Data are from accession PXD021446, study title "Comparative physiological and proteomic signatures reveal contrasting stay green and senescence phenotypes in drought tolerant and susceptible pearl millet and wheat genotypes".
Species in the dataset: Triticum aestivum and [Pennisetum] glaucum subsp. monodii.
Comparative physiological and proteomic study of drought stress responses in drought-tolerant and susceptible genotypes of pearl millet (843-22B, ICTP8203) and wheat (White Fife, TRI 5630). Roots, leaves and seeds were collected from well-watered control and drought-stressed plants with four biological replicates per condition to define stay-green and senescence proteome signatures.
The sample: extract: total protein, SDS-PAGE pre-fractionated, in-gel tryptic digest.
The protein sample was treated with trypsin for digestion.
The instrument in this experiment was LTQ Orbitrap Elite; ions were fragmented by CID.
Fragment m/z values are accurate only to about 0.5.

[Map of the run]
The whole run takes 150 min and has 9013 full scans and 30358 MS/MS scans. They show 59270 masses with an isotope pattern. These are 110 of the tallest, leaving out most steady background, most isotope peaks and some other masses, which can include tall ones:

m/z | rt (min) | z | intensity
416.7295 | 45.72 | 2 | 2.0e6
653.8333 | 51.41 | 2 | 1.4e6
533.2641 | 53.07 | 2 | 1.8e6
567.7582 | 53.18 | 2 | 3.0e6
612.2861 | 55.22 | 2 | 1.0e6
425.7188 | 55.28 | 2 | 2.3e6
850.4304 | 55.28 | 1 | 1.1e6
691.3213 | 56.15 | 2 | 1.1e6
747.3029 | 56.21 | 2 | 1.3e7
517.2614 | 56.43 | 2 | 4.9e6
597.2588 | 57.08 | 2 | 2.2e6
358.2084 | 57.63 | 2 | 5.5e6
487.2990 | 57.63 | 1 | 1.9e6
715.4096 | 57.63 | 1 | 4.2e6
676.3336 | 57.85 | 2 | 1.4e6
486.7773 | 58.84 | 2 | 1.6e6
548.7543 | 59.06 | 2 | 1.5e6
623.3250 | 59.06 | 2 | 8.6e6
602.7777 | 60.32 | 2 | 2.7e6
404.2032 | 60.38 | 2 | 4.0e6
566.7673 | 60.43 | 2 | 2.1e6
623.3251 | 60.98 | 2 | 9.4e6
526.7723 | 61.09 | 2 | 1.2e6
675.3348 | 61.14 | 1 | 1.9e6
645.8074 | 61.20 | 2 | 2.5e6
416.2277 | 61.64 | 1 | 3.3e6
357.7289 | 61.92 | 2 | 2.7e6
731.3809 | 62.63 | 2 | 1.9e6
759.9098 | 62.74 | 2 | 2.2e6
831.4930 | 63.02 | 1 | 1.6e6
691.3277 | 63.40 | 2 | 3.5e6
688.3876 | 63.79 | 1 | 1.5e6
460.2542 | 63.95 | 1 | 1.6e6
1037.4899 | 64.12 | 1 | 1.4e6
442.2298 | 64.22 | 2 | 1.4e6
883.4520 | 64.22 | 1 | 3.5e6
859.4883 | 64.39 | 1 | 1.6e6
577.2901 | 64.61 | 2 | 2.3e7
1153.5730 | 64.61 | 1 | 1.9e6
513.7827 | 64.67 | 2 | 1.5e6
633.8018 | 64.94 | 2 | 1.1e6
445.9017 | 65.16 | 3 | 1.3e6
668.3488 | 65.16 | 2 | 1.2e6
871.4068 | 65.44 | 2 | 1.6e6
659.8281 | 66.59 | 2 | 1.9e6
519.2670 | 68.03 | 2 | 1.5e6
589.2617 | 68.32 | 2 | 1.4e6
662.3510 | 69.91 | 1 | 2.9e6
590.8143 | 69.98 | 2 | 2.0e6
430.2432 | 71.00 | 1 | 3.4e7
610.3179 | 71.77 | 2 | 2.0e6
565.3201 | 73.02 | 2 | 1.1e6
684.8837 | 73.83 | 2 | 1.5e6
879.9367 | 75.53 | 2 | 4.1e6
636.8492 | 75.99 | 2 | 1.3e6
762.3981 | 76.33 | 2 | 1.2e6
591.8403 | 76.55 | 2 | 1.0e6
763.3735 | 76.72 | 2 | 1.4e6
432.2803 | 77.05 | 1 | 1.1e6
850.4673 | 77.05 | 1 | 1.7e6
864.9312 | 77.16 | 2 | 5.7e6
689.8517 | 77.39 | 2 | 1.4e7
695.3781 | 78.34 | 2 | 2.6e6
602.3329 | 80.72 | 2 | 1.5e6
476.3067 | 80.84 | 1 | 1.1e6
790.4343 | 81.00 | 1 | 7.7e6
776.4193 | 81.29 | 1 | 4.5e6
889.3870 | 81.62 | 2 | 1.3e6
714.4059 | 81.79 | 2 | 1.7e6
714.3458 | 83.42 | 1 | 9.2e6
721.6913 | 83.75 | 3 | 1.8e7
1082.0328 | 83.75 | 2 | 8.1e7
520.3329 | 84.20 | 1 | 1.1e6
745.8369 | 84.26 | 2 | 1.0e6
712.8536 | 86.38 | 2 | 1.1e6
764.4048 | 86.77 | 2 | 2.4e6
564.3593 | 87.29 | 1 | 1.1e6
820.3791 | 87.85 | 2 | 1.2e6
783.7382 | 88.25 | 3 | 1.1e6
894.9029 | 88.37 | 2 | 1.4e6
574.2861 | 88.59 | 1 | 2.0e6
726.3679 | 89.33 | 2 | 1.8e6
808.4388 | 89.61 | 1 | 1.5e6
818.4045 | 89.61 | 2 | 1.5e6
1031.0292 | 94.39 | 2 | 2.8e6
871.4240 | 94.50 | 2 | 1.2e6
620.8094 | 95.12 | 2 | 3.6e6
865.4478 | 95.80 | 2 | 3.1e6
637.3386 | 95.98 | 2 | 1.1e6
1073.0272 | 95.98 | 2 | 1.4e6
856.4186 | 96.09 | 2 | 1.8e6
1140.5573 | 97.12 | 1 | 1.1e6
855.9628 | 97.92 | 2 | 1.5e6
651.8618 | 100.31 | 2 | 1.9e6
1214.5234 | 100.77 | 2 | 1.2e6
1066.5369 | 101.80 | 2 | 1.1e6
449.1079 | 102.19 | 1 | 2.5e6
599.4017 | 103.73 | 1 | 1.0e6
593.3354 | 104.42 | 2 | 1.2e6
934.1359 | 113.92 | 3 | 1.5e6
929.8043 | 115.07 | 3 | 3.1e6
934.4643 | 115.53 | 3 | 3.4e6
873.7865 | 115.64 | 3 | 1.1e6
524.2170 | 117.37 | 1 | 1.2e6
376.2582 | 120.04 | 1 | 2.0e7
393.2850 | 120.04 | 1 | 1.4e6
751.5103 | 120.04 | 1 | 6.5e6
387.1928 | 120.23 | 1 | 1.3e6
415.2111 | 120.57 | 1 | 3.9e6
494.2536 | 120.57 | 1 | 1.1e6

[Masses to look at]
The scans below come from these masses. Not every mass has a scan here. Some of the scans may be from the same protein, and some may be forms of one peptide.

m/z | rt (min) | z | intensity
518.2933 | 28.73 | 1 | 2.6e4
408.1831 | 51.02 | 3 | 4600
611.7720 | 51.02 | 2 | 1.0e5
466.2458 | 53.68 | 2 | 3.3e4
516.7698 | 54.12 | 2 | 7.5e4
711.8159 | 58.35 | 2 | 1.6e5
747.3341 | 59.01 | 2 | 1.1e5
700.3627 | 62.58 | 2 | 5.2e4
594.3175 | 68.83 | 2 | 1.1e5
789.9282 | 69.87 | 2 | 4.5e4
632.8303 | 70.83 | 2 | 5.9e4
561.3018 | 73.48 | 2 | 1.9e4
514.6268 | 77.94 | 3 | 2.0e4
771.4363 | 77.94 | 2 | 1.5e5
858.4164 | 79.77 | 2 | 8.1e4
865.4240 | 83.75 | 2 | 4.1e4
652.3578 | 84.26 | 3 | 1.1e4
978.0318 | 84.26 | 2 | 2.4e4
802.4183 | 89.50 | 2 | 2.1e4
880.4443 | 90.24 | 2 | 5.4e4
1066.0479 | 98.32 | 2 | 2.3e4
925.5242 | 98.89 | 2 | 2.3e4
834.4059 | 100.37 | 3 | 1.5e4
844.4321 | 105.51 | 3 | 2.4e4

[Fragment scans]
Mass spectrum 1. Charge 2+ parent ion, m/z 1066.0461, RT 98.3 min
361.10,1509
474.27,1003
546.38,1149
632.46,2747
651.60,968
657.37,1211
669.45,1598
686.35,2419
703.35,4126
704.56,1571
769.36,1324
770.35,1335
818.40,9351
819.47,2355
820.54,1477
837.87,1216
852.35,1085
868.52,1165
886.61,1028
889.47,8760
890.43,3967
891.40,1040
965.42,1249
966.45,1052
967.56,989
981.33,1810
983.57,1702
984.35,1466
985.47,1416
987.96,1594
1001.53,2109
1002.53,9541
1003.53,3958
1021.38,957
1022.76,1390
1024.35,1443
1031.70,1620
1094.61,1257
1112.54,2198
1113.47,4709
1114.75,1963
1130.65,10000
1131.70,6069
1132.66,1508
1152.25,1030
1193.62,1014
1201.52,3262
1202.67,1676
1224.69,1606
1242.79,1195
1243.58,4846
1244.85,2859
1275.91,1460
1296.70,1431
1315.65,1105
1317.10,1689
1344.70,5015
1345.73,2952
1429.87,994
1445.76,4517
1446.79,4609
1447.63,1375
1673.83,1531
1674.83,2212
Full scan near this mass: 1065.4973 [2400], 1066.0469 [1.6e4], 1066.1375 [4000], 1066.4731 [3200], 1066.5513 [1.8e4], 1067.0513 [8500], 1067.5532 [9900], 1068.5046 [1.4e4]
Fragment matches: none made
Leading candidate: no confident match

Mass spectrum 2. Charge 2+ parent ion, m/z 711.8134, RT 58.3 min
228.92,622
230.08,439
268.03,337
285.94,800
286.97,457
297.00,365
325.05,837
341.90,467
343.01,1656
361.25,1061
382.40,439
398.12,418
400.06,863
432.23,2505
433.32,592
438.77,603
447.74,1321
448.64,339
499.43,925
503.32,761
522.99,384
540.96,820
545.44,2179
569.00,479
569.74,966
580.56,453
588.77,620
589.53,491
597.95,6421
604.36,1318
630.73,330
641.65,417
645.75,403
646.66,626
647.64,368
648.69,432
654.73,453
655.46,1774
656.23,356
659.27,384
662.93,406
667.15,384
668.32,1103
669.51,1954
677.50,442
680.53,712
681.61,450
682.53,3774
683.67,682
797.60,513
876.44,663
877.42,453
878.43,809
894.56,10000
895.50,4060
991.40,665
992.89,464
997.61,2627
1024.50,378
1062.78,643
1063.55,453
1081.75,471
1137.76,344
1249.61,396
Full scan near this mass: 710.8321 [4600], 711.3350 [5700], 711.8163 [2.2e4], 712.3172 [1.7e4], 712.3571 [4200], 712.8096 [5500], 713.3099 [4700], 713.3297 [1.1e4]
Fragment matches:
361.25 → y3 +GER
432.23 → y4 +A
545.44 → y5 +L
682.53 → y6 +H
797.60 → y7 +D
894.56 → y8 +P
447.74 → y8 2+
540.96 → y10 2+ +GE
1137.76 → y11 +G
569.74 → y11 2+
597.95 → y12 2+ +G
655.46 → y13 2+ +D
228.92 → b2 +(ac)-AD
343.01 → b4 +GG
400.06 → b5 +G
878.43 → b9
991.40 → b10 +L
876.44 → y8-H2O
268.03 → b3-H2O
325.05 → b4-H2O
433.32 → y4 isotope
683.67 → y6 isotope
895.50 → y8 isotope
Leading candidate: (ac)-ADGGGEPDHLAGER, probability 0.99

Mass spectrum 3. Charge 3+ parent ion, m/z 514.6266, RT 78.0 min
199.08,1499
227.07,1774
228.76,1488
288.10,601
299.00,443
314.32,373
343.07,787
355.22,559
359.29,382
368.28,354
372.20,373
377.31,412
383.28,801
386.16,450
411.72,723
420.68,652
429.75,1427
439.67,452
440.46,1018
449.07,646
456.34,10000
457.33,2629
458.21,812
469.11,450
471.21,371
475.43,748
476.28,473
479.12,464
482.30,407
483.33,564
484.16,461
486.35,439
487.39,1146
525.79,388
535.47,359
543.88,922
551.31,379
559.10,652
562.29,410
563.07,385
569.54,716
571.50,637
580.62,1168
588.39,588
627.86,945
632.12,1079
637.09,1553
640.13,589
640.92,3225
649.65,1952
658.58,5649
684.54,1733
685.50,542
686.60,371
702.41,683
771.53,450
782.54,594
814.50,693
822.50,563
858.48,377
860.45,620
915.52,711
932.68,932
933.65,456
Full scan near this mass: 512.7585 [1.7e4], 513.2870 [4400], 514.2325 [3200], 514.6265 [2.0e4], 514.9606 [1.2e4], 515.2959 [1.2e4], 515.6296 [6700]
Fragment matches:
359.29 → y3 +ALR
456.34 → y4 +P
228.76 → y4 2+
487.39 → y9 2+
580.62 → y11 2+ +SV
658.58 → y13 2+ +GV
227.07 → b2 +II
383.28 → b4 +GV
569.54 → b6 +SV
915.52 → b10
543.88 → b11 2+ +K(carb)
627.86 → b13 2+ +PA
649.65 → y13-H2O 2+
429.75 → y8 2+ or b9 2+
684.54 → y6 or b7
457.33 → y4 isotope
Leading candidate: IIGVSVDSSGK(carb)PALR, probability 0.90

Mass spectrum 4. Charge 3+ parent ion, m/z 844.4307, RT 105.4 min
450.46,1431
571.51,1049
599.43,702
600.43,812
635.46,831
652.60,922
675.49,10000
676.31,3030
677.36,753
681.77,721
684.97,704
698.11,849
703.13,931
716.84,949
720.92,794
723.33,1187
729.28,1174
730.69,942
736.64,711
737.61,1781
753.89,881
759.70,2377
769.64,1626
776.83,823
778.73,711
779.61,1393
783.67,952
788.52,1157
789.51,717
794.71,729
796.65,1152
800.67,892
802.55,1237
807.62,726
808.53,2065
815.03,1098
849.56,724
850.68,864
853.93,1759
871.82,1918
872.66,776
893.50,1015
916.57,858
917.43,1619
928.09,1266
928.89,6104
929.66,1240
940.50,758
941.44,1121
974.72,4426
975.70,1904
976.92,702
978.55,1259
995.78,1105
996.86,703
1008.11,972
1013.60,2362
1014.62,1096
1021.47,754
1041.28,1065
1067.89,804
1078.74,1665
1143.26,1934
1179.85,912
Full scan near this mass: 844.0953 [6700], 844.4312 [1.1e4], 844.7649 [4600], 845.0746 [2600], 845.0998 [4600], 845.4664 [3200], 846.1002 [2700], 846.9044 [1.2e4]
Fragment matches: none made
Leading candidate: none found

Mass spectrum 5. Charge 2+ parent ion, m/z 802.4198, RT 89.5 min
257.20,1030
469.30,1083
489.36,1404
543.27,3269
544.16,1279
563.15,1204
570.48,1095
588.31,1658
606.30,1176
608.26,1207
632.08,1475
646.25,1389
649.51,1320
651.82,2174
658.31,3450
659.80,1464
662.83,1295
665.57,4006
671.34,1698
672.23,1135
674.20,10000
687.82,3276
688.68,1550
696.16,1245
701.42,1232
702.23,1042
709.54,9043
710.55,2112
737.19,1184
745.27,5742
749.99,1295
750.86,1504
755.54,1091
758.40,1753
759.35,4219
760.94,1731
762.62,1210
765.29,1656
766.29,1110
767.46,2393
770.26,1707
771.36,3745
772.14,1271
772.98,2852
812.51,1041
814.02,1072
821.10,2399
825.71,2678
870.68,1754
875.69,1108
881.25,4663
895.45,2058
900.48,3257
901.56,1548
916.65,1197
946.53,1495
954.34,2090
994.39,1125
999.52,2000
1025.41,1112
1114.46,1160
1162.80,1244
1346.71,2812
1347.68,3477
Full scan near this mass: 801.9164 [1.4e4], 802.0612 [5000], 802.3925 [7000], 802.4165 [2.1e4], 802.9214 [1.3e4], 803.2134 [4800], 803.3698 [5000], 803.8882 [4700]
Fragment matches:
543.27 → y5
658.31 → y6 +D
771.36 → y7 +L
900.48 → y8 +E
999.52 → y9 +V
1114.46 → y10 +D
946.53 → b8
588.31 → b5-NH3
544.16 → y5 isotope
901.56 → y8 isotope
Leading candidate: VLNYDVELDPLGTR, probability 0.90

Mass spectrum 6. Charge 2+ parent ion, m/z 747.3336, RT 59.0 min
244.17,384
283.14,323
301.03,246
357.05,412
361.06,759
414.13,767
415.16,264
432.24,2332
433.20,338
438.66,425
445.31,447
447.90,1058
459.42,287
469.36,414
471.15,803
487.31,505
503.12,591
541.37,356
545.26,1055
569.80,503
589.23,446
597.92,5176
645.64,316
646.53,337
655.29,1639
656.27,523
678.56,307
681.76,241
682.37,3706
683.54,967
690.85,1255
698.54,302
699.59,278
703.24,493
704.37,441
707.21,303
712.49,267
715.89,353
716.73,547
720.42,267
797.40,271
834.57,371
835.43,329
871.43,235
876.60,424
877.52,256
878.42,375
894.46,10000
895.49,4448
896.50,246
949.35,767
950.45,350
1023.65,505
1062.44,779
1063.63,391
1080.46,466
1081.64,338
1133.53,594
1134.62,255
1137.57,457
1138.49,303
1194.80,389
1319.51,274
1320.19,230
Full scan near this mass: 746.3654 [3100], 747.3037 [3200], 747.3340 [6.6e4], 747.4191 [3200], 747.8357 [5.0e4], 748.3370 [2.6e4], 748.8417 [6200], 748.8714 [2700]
Relative to scan 2, the neutral mass is about 71.04 Da heavier. Shared peaks include scan 2's y5, y6, y7, y8, y8 2+, y11, y12 2+ and y13 2+. Moved by the same mass: that scan's b4 to 414.13 (b5 here), b5 to 471.15 (b6 here), b9 to 949.35 (b10 here).
Fragment matches:
361.06 → y3 +GER
432.24 → y4 +A
545.26 → y5 +L
682.37 → y6 +H
797.40 → y7 +D
894.46 → y8 +P
447.90 → y8 2+
1080.46 → y10 +GE
1137.57 → y11 +G
597.92 → y12 2+ +G
655.29 → y13 2+ +D
690.85 → y14 2+ +A
357.05 → b4
414.13 → b5 +G
471.15 → b6 +G
949.35 → b10
1133.53 → b12 +LA
1319.51 → b14 +GE
433.20 → y4 isotope
683.54 → y6 isotope
895.49 → y8 isotope
950.45 → b10 isotope
1081.64 → y10 isotope
1134.62 → b12 isotope
1138.49 → y11 isotope
Leading candidate: (ac)-AADGGGEPDHLAGER, probability 0.99

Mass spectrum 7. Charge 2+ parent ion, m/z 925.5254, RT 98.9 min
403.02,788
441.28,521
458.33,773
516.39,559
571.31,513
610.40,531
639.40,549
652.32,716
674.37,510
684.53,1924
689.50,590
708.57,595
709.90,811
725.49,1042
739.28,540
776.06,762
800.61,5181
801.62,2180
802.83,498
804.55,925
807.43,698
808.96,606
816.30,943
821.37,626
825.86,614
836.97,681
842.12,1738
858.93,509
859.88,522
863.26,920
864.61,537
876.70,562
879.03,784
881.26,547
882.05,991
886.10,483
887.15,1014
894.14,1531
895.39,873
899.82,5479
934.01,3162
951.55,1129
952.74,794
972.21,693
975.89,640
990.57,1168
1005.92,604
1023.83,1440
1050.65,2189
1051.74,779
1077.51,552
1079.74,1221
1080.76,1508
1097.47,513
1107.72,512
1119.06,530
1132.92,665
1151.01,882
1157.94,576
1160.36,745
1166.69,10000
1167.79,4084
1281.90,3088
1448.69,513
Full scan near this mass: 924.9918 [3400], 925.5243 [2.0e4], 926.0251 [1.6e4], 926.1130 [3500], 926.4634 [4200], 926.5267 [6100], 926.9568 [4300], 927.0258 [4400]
Fragment matches:
516.39 → y4
800.61 → y7 +GNL
899.82 → y8 +V
1166.69 → y11 +PGL
1281.90 → y12 +D
441.28 → b4
684.53 → b6 +QD
951.55 → b9 +PGL
1050.65 → b10 +V
1107.72 → b11 +G
725.49 → y6-H2O
1079.74 → a11
801.62 → y7 isotope
952.74 → b9 isotope
1167.79 → y11 isotope
Leading candidate: LLVDQDPGLVGNLLVER, probability 0.70; or LLVNEDPGLVGNLLVER, probability 0.20

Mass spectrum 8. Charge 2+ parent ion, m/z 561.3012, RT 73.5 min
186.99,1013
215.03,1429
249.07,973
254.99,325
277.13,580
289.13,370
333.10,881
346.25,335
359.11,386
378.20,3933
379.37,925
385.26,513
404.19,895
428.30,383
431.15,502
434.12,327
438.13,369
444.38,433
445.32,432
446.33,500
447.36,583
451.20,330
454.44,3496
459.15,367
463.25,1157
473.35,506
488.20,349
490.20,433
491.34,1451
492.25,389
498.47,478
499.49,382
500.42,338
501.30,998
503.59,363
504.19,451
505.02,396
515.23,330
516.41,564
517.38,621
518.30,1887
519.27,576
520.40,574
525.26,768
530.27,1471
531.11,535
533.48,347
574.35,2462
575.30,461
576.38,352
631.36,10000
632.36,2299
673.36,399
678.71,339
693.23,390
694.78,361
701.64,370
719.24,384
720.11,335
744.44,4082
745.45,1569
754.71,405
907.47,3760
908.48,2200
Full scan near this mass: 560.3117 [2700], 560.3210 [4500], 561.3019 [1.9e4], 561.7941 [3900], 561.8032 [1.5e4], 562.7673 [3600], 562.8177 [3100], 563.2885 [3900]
Fragment matches:
289.13 → y2 +NR
404.19 → y3 +D
517.38 → y4 +L
574.35 → y5 +G
631.36 → y6 +G
744.44 → y7 +I
907.47 → y8 +Y
454.44 → y8 2+
215.03 → b2 +TL
378.20 → b3 +Y
491.34 → b4 +I
473.35 → b4-H2O
530.27 → b5-H2O
463.25 → a4
379.37 → b3 isotope
492.25 → b4 isotope
531.11 → b5-H2O isotope
575.30 → y5 isotope
632.36 → y6 isotope
745.45 → y7 isotope
908.48 → y8 isotope
Leading candidate: TLYIGGLDNR, probability 0.99

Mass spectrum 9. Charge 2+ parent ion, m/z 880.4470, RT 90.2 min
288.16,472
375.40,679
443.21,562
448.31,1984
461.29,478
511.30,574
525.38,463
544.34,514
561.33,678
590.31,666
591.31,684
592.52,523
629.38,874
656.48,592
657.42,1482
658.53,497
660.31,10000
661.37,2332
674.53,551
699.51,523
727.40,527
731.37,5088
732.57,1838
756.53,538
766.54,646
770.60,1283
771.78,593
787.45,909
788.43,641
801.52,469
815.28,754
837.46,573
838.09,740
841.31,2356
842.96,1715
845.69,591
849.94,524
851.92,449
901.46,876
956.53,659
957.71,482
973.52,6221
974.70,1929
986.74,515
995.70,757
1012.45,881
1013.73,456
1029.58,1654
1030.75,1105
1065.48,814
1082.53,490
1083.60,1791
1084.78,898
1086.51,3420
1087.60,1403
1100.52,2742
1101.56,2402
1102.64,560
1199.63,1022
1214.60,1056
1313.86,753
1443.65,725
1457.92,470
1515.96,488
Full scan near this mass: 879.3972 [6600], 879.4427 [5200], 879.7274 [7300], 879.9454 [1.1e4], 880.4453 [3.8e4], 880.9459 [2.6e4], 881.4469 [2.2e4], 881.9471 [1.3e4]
Fragment matches:
448.31 → y4
660.31 → y6 +PD
731.37 → y7 +A
973.52 → y9 +NQ
1086.51 → y10 +L
1199.63 → y11 +L
561.33 → b5
787.45 → b7 +LL
901.46 → b8 +N
1029.58 → b9 +Q
1100.52 → b10 +A
956.53 → y9-NH3
544.34 → b5-NH3
656.48 → b6-H2O
1012.45 → b9-NH3
1082.53 → b10-H2O
1083.60 → b10-NH3
657.42 → b6-NH3 or y12 2+
661.37 → y6 isotope
732.57 → y7 isotope
957.71 → y9-NH3 isotope
974.70 → y9 isotope
1030.75 → b9 isotope
1084.78 → b10-NH3 isotope
1087.60 → y10 isotope
1101.56 → b10 isotope
Leading candidate: IADFNLLNQAPDMAAR, probability 0.99

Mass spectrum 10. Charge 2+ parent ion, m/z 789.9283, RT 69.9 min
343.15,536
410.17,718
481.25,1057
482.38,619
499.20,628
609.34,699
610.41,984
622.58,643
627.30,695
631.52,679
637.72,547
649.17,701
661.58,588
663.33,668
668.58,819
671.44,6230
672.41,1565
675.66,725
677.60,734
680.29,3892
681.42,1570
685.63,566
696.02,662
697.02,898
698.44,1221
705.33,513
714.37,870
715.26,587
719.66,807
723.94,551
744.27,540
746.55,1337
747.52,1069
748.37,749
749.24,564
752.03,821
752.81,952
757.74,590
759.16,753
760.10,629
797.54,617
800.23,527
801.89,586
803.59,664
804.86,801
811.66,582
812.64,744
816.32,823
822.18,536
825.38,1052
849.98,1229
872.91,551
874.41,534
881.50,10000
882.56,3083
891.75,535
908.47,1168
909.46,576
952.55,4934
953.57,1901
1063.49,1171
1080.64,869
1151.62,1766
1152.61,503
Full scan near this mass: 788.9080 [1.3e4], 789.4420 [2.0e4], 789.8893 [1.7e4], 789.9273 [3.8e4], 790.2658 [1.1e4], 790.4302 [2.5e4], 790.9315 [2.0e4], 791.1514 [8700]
Fragment matches:
671.44 → y7
881.50 → y9 +PI
952.55 → y10 +A
1080.64 → y11 +Q
1151.62 → y12 +A
697.02 → y14 2+ +LQ
499.20 → b5
627.30 → b6 +Q
698.44 → b7 +A
908.47 → b9 +PI
410.17 → b4-H2O
481.25 → b5-H2O
609.34 → b6-H2O
610.41 → b6-NH3
680.29 → b7-H2O
672.41 → y7 isotope
882.56 → y9 isotope
909.46 → b9 isotope
953.57 → y10 isotope
1152.61 → y12 isotope
Leading candidate: EGLQAQAPIPAAGVEK, probability 0.90

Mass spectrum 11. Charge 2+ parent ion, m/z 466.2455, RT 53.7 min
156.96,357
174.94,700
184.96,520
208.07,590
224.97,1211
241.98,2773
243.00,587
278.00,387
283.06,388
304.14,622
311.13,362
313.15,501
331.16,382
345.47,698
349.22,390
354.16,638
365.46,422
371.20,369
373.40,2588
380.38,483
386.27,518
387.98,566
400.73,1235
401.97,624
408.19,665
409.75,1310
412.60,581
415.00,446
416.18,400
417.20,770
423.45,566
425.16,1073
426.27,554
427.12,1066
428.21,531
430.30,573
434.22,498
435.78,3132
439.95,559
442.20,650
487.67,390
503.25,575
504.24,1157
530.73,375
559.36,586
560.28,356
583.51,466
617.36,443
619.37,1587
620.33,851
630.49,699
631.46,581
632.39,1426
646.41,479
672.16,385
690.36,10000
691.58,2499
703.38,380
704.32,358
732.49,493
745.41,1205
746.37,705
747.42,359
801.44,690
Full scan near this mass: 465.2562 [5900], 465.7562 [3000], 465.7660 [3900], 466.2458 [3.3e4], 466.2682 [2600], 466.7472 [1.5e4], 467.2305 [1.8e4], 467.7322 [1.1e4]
Fragment matches:
174.94 → y1 +R
304.14 → y2 +E
417.20 → y3 +L
504.24 → y4 +S
619.37 → y5 +D
690.36 → y6 +A
409.75 → y7 2+ +Q
241.98 → b2 +LQ
313.15 → b3 +A
400.73 → y7-H2O 2+
224.97 → b2-NH3
620.33 → y5 isotope
Leading candidate: LQADSLER, probability 0.98

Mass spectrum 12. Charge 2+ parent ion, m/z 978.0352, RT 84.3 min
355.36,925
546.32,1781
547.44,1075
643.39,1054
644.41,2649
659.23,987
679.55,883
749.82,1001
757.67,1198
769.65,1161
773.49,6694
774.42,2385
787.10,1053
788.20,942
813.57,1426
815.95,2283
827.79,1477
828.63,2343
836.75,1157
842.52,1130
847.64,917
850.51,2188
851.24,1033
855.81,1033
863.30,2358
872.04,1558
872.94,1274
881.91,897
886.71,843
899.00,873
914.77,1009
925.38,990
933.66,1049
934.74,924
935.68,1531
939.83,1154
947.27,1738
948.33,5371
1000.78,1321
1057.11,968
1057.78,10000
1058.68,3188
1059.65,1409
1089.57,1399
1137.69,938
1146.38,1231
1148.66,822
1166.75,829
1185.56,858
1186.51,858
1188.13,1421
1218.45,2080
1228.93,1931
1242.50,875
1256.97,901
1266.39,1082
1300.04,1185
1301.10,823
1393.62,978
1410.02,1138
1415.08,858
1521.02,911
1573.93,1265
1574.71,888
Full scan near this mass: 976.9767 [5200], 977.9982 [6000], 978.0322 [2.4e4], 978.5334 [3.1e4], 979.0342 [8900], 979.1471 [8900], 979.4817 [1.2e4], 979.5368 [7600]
Fragment matches:
546.32 → y4
773.49 → y6 +NI
886.71 → y7 +I
1000.78 → y8 +N
1057.78 → y9 +G
1228.93 → y10 +K(carb)
1300.04 → y11 +A
1415.08 → y12 +D
787.10 → y14 2+ +GT
836.75 → y15 2+ +V
1410.02 → b14
1521.02 → b15-H2O
355.36 → a4
774.42 → y6 isotope
1058.68 → y9 isotope
1301.10 → y11 isotope
Leading candidate: IVAVGTDAK(carb)GNINIEELR, probability 0.85

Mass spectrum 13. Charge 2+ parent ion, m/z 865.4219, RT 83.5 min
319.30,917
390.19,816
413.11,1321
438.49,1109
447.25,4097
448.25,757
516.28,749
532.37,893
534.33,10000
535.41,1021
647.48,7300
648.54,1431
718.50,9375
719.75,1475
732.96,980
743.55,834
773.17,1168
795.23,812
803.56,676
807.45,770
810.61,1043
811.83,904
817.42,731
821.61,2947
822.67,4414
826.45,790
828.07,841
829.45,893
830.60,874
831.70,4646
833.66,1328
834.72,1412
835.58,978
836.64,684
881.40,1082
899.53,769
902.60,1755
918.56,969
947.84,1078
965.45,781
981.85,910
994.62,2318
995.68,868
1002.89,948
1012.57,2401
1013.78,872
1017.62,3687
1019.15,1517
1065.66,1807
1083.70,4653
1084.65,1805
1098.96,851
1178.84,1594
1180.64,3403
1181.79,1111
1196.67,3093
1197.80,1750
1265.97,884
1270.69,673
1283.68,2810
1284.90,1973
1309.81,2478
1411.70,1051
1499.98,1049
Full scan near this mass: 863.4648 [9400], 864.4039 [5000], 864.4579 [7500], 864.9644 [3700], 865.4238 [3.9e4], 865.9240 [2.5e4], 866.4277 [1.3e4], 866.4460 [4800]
Fragment matches:
319.30 → y3 +SGR
390.19 → y4 +A
447.25 → y5 +G
534.33 → y6 +S
647.48 → y7 +I
718.50 → y8 +A
831.70 → y9 +L
902.60 → y10 +A
1017.62 → y11 +D
1180.64 → y12 +Y
1309.81 → y13 +E
899.53 → b8
1012.57 → b9 +L
1083.70 → b10 +A
1196.67 → b11 +I
1283.68 → b12 +S
1411.70 → b14 +GA
516.28 → y6-H2O
532.37 → b5-H2O
881.40 → b8-H2O
994.62 → b9-H2O
1065.66 → b10-H2O
448.25 → y5 isotope
535.41 → y6 isotope
648.54 → y7 isotope
995.68 → b9-H2O isotope
1084.65 → b10 isotope
1181.79 → y12 isotope
1197.80 → b11 isotope
Leading candidate: SYAVEYDALAISGASGR, probability 0.99

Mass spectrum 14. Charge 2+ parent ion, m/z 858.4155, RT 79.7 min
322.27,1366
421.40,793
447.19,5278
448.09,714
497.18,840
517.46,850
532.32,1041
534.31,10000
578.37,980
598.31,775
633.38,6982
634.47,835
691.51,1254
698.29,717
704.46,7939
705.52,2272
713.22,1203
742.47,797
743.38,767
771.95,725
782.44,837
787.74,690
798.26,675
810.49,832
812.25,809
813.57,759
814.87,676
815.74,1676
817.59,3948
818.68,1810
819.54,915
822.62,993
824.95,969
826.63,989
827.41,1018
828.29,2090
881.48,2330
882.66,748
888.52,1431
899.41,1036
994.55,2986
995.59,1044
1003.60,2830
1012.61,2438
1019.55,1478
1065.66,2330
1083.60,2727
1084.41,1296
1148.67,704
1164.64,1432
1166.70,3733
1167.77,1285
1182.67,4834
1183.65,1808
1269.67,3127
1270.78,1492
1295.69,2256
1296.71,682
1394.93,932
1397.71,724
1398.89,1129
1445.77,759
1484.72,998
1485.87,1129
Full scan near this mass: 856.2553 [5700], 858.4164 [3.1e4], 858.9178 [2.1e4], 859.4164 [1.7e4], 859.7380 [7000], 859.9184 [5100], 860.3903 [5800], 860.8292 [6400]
Fragment matches:
447.19 → y5
534.31 → y6 +S
633.38 → y7 +V
704.46 → y8 +A
817.59 → y9 +L
888.52 → y10 +A
1003.60 → y11 +D
1166.70 → y12 +Y
1295.69 → y13 +E
814.87 → y16 2+ +YAV
322.27 → b3 +SYA
421.40 → b4 +V
828.29 → b7 +EYD
899.41 → b8 +A
1012.61 → b9 +L
1083.60 → b10 +A
1182.67 → b11 +V
1269.67 → b12 +S
1397.71 → b14 +GA
1484.72 → b15 +S
1148.67 → y12-H2O
532.32 → b5-H2O
810.49 → b7-H2O
881.48 → b8-H2O
994.55 → b9-H2O
1164.64 → b11-H2O
448.09 → y5 isotope
634.47 → y7 isotope
705.52 → y8 isotope
818.68 → y9 isotope
882.66 → b8-H2O isotope
995.59 → b9-H2O isotope
1084.41 → b10 isotope
1167.77 → y12 isotope
1183.65 → b11 isotope
1270.78 → b12 isotope
1296.71 → y13 isotope
1485.87 → b15 isotope
Leading candidate: SYAVEYDALAVSGASGR, probability 0.99

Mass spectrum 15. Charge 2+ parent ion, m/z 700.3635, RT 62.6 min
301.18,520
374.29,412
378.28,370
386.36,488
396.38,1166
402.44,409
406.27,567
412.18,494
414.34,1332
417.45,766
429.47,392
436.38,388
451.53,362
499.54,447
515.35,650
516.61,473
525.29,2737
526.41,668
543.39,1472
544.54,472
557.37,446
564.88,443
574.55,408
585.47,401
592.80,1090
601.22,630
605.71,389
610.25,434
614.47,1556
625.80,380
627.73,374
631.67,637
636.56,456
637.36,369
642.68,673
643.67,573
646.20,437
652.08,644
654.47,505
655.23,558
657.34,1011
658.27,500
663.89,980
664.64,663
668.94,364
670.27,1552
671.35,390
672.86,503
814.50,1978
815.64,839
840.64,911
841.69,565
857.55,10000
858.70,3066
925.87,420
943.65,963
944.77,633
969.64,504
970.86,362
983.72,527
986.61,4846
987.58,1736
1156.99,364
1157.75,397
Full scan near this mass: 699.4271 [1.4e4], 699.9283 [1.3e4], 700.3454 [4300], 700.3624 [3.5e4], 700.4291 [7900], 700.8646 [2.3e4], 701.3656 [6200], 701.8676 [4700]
Fragment matches:
417.45 → y3 +AK(carb)R
857.55 → y7
986.61 → y8 +E
301.18 → b4
414.34 → b5 +I
543.39 → b6 +E
983.72 → b10
969.64 → y8-NH3
396.38 → b5-H2O
525.29 → b6-H2O
386.36 → a5
515.35 → a6
614.47 → y5-NH3 or y11 2+
526.41 → b6-H2O isotope
544.54 → b6 isotope
858.70 → y7 isotope
987.58 → y8 isotope
Leading candidate: ATAGIEPEDVAK(carb)R, probability 0.85

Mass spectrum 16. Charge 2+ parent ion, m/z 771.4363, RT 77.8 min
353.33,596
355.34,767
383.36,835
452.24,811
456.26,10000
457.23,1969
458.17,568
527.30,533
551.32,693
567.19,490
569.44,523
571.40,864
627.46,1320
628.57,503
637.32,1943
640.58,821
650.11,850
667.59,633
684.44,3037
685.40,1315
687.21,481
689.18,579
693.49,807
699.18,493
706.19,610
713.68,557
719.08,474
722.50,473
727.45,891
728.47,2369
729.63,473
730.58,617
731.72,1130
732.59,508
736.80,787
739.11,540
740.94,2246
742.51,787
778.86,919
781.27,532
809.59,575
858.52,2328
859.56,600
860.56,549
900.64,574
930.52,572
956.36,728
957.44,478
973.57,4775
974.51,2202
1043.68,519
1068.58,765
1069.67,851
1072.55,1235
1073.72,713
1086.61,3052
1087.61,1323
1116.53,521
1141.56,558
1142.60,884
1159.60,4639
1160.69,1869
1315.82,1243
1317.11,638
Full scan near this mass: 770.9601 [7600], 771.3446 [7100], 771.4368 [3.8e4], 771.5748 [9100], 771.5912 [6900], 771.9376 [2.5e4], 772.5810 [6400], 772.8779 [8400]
The same neutral mass as scan 3, at another charge and at about the same time. The peaks in common include that scan's b4, b6 and y4.
Fragment matches:
456.26 → y4
627.46 → y5 +K(carb)
973.57 → y9
1072.55 → y10 +V
1159.60 → y11 +S
1315.82 → y13 +GV
383.36 → b4
569.44 → b6 +SV
1086.61 → b11
1141.56 → y11-H2O
1142.60 → y11-NH3
571.40 → y11-H2O 2+
452.24 → b5-H2O
551.32 → b6-H2O
1068.58 → b11-H2O
1069.67 → b11-NH3
355.34 → a4
684.44 → y6 or b7
858.52 → y8 or b9
457.23 → y4 isotope
628.57 → y5 isotope
974.51 → y9 isotope
1073.72 → y10 isotope
1087.61 → b11 isotope
1160.69 → y11 isotope
Leading candidate: IIGVSVDSSGK(carb)PALR, probability 0.90

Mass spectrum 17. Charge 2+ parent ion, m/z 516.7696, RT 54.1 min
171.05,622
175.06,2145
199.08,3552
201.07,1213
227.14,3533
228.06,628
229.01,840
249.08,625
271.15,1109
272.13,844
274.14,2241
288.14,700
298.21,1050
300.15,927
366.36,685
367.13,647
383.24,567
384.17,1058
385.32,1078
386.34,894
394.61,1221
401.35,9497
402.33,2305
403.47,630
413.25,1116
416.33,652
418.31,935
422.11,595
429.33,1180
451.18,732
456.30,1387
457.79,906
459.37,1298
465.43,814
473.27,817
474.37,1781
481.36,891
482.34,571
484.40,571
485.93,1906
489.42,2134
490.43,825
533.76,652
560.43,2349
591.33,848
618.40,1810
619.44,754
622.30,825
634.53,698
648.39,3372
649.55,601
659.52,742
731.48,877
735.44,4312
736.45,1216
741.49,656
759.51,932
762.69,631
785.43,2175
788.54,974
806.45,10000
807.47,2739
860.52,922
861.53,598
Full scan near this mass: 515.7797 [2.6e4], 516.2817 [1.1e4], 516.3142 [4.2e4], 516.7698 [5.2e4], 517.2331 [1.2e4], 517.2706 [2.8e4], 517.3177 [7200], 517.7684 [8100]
Fragment matches:
175.06 → y1 +R
274.14 → y2 +V
591.33 → y5 +SDD
648.39 → y6 +G
735.44 → y7 +S
806.45 → y8 +A
227.14 → b2 +LL
298.21 → b3 +A
385.32 → b4 +S
759.51 → b8
741.49 → b8-H2O
199.08 → a2
649.55 → y6 isotope
736.45 → y7 isotope
807.47 → y8 isotope
Leading candidate: LLASGSDDVR, probability 0.99

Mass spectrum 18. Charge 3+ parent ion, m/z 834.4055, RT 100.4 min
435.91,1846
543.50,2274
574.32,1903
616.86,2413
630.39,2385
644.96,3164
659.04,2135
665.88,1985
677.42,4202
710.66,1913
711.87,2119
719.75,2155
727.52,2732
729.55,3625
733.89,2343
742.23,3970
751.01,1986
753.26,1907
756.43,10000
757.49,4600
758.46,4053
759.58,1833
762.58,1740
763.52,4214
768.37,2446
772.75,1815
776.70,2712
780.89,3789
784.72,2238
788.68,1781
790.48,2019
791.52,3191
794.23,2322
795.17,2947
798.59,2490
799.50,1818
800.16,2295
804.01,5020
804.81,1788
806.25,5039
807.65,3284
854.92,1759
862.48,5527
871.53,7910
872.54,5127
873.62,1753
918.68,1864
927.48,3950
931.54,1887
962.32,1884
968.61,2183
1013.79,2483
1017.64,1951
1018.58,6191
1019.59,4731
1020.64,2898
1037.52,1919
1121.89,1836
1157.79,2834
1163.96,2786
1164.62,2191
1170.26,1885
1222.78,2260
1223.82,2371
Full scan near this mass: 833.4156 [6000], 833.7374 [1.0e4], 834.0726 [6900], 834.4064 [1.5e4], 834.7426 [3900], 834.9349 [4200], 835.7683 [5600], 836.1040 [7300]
Fragment matches:
756.43 → y6
871.53 → y7 +D
1018.58 → y8 +F
1222.78 → y10 +GF
677.42 → y11 2+ +M
742.23 → y12 2+ +E
862.48 → y14 2+ +LQ
962.32 → y16 2+ +AQ
1017.64 → b9
630.39 → b6-H2O or b11-H2O 2+
806.25 → y13 2+ or b14-H2O 2+
757.49 → y6 isotope
1019.59 → y8 isotope
Leading candidate: YATQLAQLQEMGFFDPQENIR isolated at M+2, probability 0.98

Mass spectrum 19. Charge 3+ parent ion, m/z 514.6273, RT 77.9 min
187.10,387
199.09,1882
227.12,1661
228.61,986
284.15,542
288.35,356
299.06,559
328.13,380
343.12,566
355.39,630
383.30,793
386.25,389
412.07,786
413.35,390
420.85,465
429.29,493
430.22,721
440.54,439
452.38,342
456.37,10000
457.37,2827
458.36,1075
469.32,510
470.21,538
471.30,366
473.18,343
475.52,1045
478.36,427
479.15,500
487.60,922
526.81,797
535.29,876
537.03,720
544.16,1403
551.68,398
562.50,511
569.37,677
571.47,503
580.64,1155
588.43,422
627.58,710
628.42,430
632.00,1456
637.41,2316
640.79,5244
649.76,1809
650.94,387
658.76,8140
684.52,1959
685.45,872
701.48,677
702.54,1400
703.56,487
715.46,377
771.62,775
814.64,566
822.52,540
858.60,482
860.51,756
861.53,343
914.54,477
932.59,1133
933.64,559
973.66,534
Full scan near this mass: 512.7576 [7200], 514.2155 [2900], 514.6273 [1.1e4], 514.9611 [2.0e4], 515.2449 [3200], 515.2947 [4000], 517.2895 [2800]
Same neutral mass as scan 16, in a different charge state and at about the same time. The peaks in common include scan 16's b4, b6, y4, y5 and y9.
Fragment matches:
288.35 → y2 +LR
456.37 → y4 +PA
228.61 → y4 2+
627.58 → y5 +K(carb)
973.66 → y9
487.60 → y9 2+
537.03 → y10 2+ +V
580.64 → y11 2+ +S
658.76 → y13 2+ +GV
227.12 → b2 +II
284.15 → b3 +G
383.30 → b4 +V
569.37 → b6 +SV
544.16 → b11 2+
452.38 → b5-H2O
684.52 → y6 or b7
457.37 → y4 isotope
Leading candidate: IIGVSVDSSGK(carb)PALR, probability 0.90

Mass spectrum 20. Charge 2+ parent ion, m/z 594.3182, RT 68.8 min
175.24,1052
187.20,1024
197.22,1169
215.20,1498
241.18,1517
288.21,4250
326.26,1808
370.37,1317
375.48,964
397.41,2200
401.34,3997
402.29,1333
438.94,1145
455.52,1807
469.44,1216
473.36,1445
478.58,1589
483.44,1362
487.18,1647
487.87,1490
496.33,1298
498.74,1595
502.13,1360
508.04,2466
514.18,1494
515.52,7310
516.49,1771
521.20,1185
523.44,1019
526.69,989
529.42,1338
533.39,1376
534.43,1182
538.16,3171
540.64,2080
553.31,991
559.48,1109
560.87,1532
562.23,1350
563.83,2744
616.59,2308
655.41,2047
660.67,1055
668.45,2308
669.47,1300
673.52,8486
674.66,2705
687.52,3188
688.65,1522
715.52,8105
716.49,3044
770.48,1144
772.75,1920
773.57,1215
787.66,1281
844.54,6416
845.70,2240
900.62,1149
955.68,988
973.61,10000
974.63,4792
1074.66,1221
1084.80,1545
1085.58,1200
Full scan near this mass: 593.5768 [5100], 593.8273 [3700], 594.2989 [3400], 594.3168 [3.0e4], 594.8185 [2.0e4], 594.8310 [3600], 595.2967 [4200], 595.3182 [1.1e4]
Fragment matches:
175.24 → y1 +R
288.21 → y2 +L
401.34 → y3 +L
515.52 → y4 +N
715.52 → y6 +EA
844.54 → y7 +E
973.61 → y8 +E
1074.66 → y9 +T
538.16 → y9 2+
215.20 → b2 +LT
473.36 → b4 +EE
673.52 → b6 +EA
900.62 → b8 +NL
197.22 → b2-H2O
326.26 → b3-H2O
655.41 → b6-H2O
770.48 → b7-NH3
187.20 → a2
402.29 → y3 isotope
516.49 → y4 isotope
674.66 → b6 isotope
716.49 → y6 isotope
845.70 → y7 isotope
974.63 → y8 isotope
Leading candidate: LTEEEANLLR, probability 0.99

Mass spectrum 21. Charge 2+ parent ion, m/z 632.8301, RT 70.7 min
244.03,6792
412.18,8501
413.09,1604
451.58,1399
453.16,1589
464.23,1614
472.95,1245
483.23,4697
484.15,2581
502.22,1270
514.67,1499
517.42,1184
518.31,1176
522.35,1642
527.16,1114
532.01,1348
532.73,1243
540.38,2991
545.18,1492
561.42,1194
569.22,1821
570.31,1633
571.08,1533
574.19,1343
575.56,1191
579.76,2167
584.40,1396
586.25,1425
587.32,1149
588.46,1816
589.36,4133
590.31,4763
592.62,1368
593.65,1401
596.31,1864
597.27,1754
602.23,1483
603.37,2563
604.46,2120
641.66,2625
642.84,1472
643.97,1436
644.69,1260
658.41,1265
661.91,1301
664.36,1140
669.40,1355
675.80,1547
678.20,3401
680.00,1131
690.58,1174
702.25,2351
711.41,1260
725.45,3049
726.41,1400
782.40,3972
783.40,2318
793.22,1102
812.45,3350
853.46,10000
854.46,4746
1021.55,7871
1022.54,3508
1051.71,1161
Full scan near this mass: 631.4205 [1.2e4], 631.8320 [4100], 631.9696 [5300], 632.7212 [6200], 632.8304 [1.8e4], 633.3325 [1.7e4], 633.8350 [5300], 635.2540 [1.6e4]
Fragment matches:
244.03 → y3 +PGA
412.18 → y5 +PA
483.23 → y6 +A
596.31 → y7 +L
725.45 → y8 +E
812.45 → y9 +S
453.16 → b6
540.38 → b7 +S
669.40 → b8 +E
782.40 → b9 +L
853.46 → b10 +A
1021.55 → b12 +PA
522.35 → b7-H2O
413.09 → y5 isotope
726.41 → y8 isotope
783.40 → b9 isotope
854.46 → b10 isotope
1022.54 → b12 isotope
Leading candidate: AAAPAASELAPAPGA, probability 0.99

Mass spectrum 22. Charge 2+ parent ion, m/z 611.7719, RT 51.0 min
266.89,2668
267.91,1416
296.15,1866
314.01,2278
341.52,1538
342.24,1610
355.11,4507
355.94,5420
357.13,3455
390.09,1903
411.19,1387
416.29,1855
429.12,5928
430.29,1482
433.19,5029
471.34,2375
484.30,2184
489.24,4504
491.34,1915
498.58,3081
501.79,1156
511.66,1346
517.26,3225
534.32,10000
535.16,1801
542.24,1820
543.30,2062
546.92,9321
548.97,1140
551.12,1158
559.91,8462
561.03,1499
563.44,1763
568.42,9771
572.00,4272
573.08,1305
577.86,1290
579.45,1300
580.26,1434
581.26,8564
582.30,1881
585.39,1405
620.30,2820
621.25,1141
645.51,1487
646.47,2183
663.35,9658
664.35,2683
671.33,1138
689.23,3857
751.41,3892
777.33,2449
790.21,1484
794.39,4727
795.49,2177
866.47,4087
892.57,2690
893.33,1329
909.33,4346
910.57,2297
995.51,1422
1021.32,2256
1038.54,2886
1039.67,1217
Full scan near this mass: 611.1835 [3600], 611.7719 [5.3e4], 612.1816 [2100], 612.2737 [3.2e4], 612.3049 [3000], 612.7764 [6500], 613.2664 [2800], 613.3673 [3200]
Fragment matches:
433.19 → y3 +SK(carb)R
534.32 → y4 +T
663.35 → y5 +E
794.39 → y6 +M
909.33 → y7 +D
1038.54 → y8 +E
568.42 → y9 2+ +P
314.01 → b3 +SPE
429.12 → b4 +D
689.23 → b6 +ME
790.21 → b7 +T
777.33 → y6-NH3
296.15 → b3-H2O
411.19 → b4-H2O
542.24 → b5-H2O
430.29 → b4 isotope
535.16 → y4 isotope
664.35 → y5 isotope
795.49 → y6 isotope
1039.67 → y8 isotope
Leading candidate: SPEDMETSK(carb)R, probability 0.90

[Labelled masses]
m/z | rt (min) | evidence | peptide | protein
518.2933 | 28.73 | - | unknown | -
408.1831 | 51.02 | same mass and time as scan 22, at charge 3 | SPEDMETSK(carb)R | Agenet domain-containing protein (A0A9R1DL84)
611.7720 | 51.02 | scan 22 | SPEDMETSK(carb)R | Agenet domain-containing protein (A0A9R1DL84)
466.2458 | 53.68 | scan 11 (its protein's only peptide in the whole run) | LQADSLER | L-gulonolactone oxidase (A0A3B6SH41) (rests on one peptide)
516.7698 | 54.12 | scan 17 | LLASGSDDVR | Importin subunit alpha (A0A3B6FL79)
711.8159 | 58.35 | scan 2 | (ac)-ADGGGEPDHLAGER | Acyl-coenzyme A oxidase (A0A9R1ME11)
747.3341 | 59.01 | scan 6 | (ac)-AADGGGEPDHLAGER | Acyl-coenzyme A oxidase (A0A9R1ME11)
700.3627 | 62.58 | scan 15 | ATAGIEPEDVAK(carb)R | Glycine cleavage system P protein (A0A9R1JUM5)
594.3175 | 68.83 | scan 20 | LTEEEANLLR | Acyl-coenzyme A oxidase (A0A9R1ME11)
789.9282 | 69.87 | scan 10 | EGLQAQAPIPAAGVEK | Importin subunit alpha (A0A3B6FL79)
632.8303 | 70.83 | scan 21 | AAAPAASELAPAPGA | non-specific protein-tyrosine kinase (A0A9R1GDI1)
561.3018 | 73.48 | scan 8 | TLYIGGLDNR | Uncharacterized protein (A0A9R1LRX4)
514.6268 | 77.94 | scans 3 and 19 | IIGVSVDSSGK(carb)PALR | Glycine cleavage system P protein (A0A9R1JUM5)
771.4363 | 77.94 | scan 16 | IIGVSVDSSGK(carb)PALR | Glycine cleavage system P protein (A0A9R1JUM5)
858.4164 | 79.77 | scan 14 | SYAVEYDALAVSGASGR | Agenet domain-containing protein (A0A9R1DL84)
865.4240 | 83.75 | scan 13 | SYAVEYDALAISGASGR | a variant or close relative of Agenet domain-containing protein (A0A9R1DL84)
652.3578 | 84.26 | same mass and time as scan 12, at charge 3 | IVAVGTDAK(carb)GNINIEELR | Glycine cleavage system P protein (A0A9R1JUM5)
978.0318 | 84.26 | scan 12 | IVAVGTDAK(carb)GNINIEELR | Glycine cleavage system P protein (A0A9R1JUM5)
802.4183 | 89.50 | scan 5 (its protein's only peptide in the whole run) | VLNYDVELDPLGTR | ENTH domain-containing protein (A0A9R1LMZ0) (rests on one peptide)
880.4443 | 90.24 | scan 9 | IADFNLLNQAPDMAAR | non-specific protein-tyrosine kinase (A0A9R1GDI1)
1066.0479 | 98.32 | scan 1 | unknown | -
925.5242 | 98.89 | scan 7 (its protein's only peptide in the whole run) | LLVDQDPGLVGNLLVER (uncertain) | D-cysteine desulfhydrase (A0A9R1LLU9), if the peptide is right (rests on one peptide)
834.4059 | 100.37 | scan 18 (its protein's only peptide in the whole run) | YATQLAQLQEMGFFDPQENIR isolated at M+2 | Uncharacterized protein (A0A3B6KT04) (rests on one peptide)
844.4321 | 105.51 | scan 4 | unknown | -

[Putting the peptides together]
- Scans 2, 6 and 20: 3 peptides of Acyl-coenzyme A oxidase (CFC21_106354, A0A9R1ME11, Triticum aestivum). These scans cover residues 2-16 and 86-95 of its 669 residues.
- Scans 3, 12, 15, 16 and 19: 3 peptides of Glycine cleavage system P protein (LOC123070375, A0A9R1JUM5, Triticum aestivum). These scans cover residues 360-374, 677-694 and 887-899 of its 1031 residues.
- Scans 9 and 21: 2 peptides of non-specific protein-tyrosine kinase (CFC21_054190, A0A9R1GDI1, Triticum aestivum). These scans cover residues 216-231 and 354-368 of its 368 residues.
- Scans 10 and 17: 2 peptides of Importin subunit alpha (LOC123078032, A0A3B6FL79, Triticum aestivum). These scans cover residues 51-66 and 163-172 of its 537 residues.
- Scans 13, 14 and 22: 3 peptides of Agenet domain-containing protein (CFC21_010455, A0A9R1DL84, Triticum aestivum) or of its close relatives.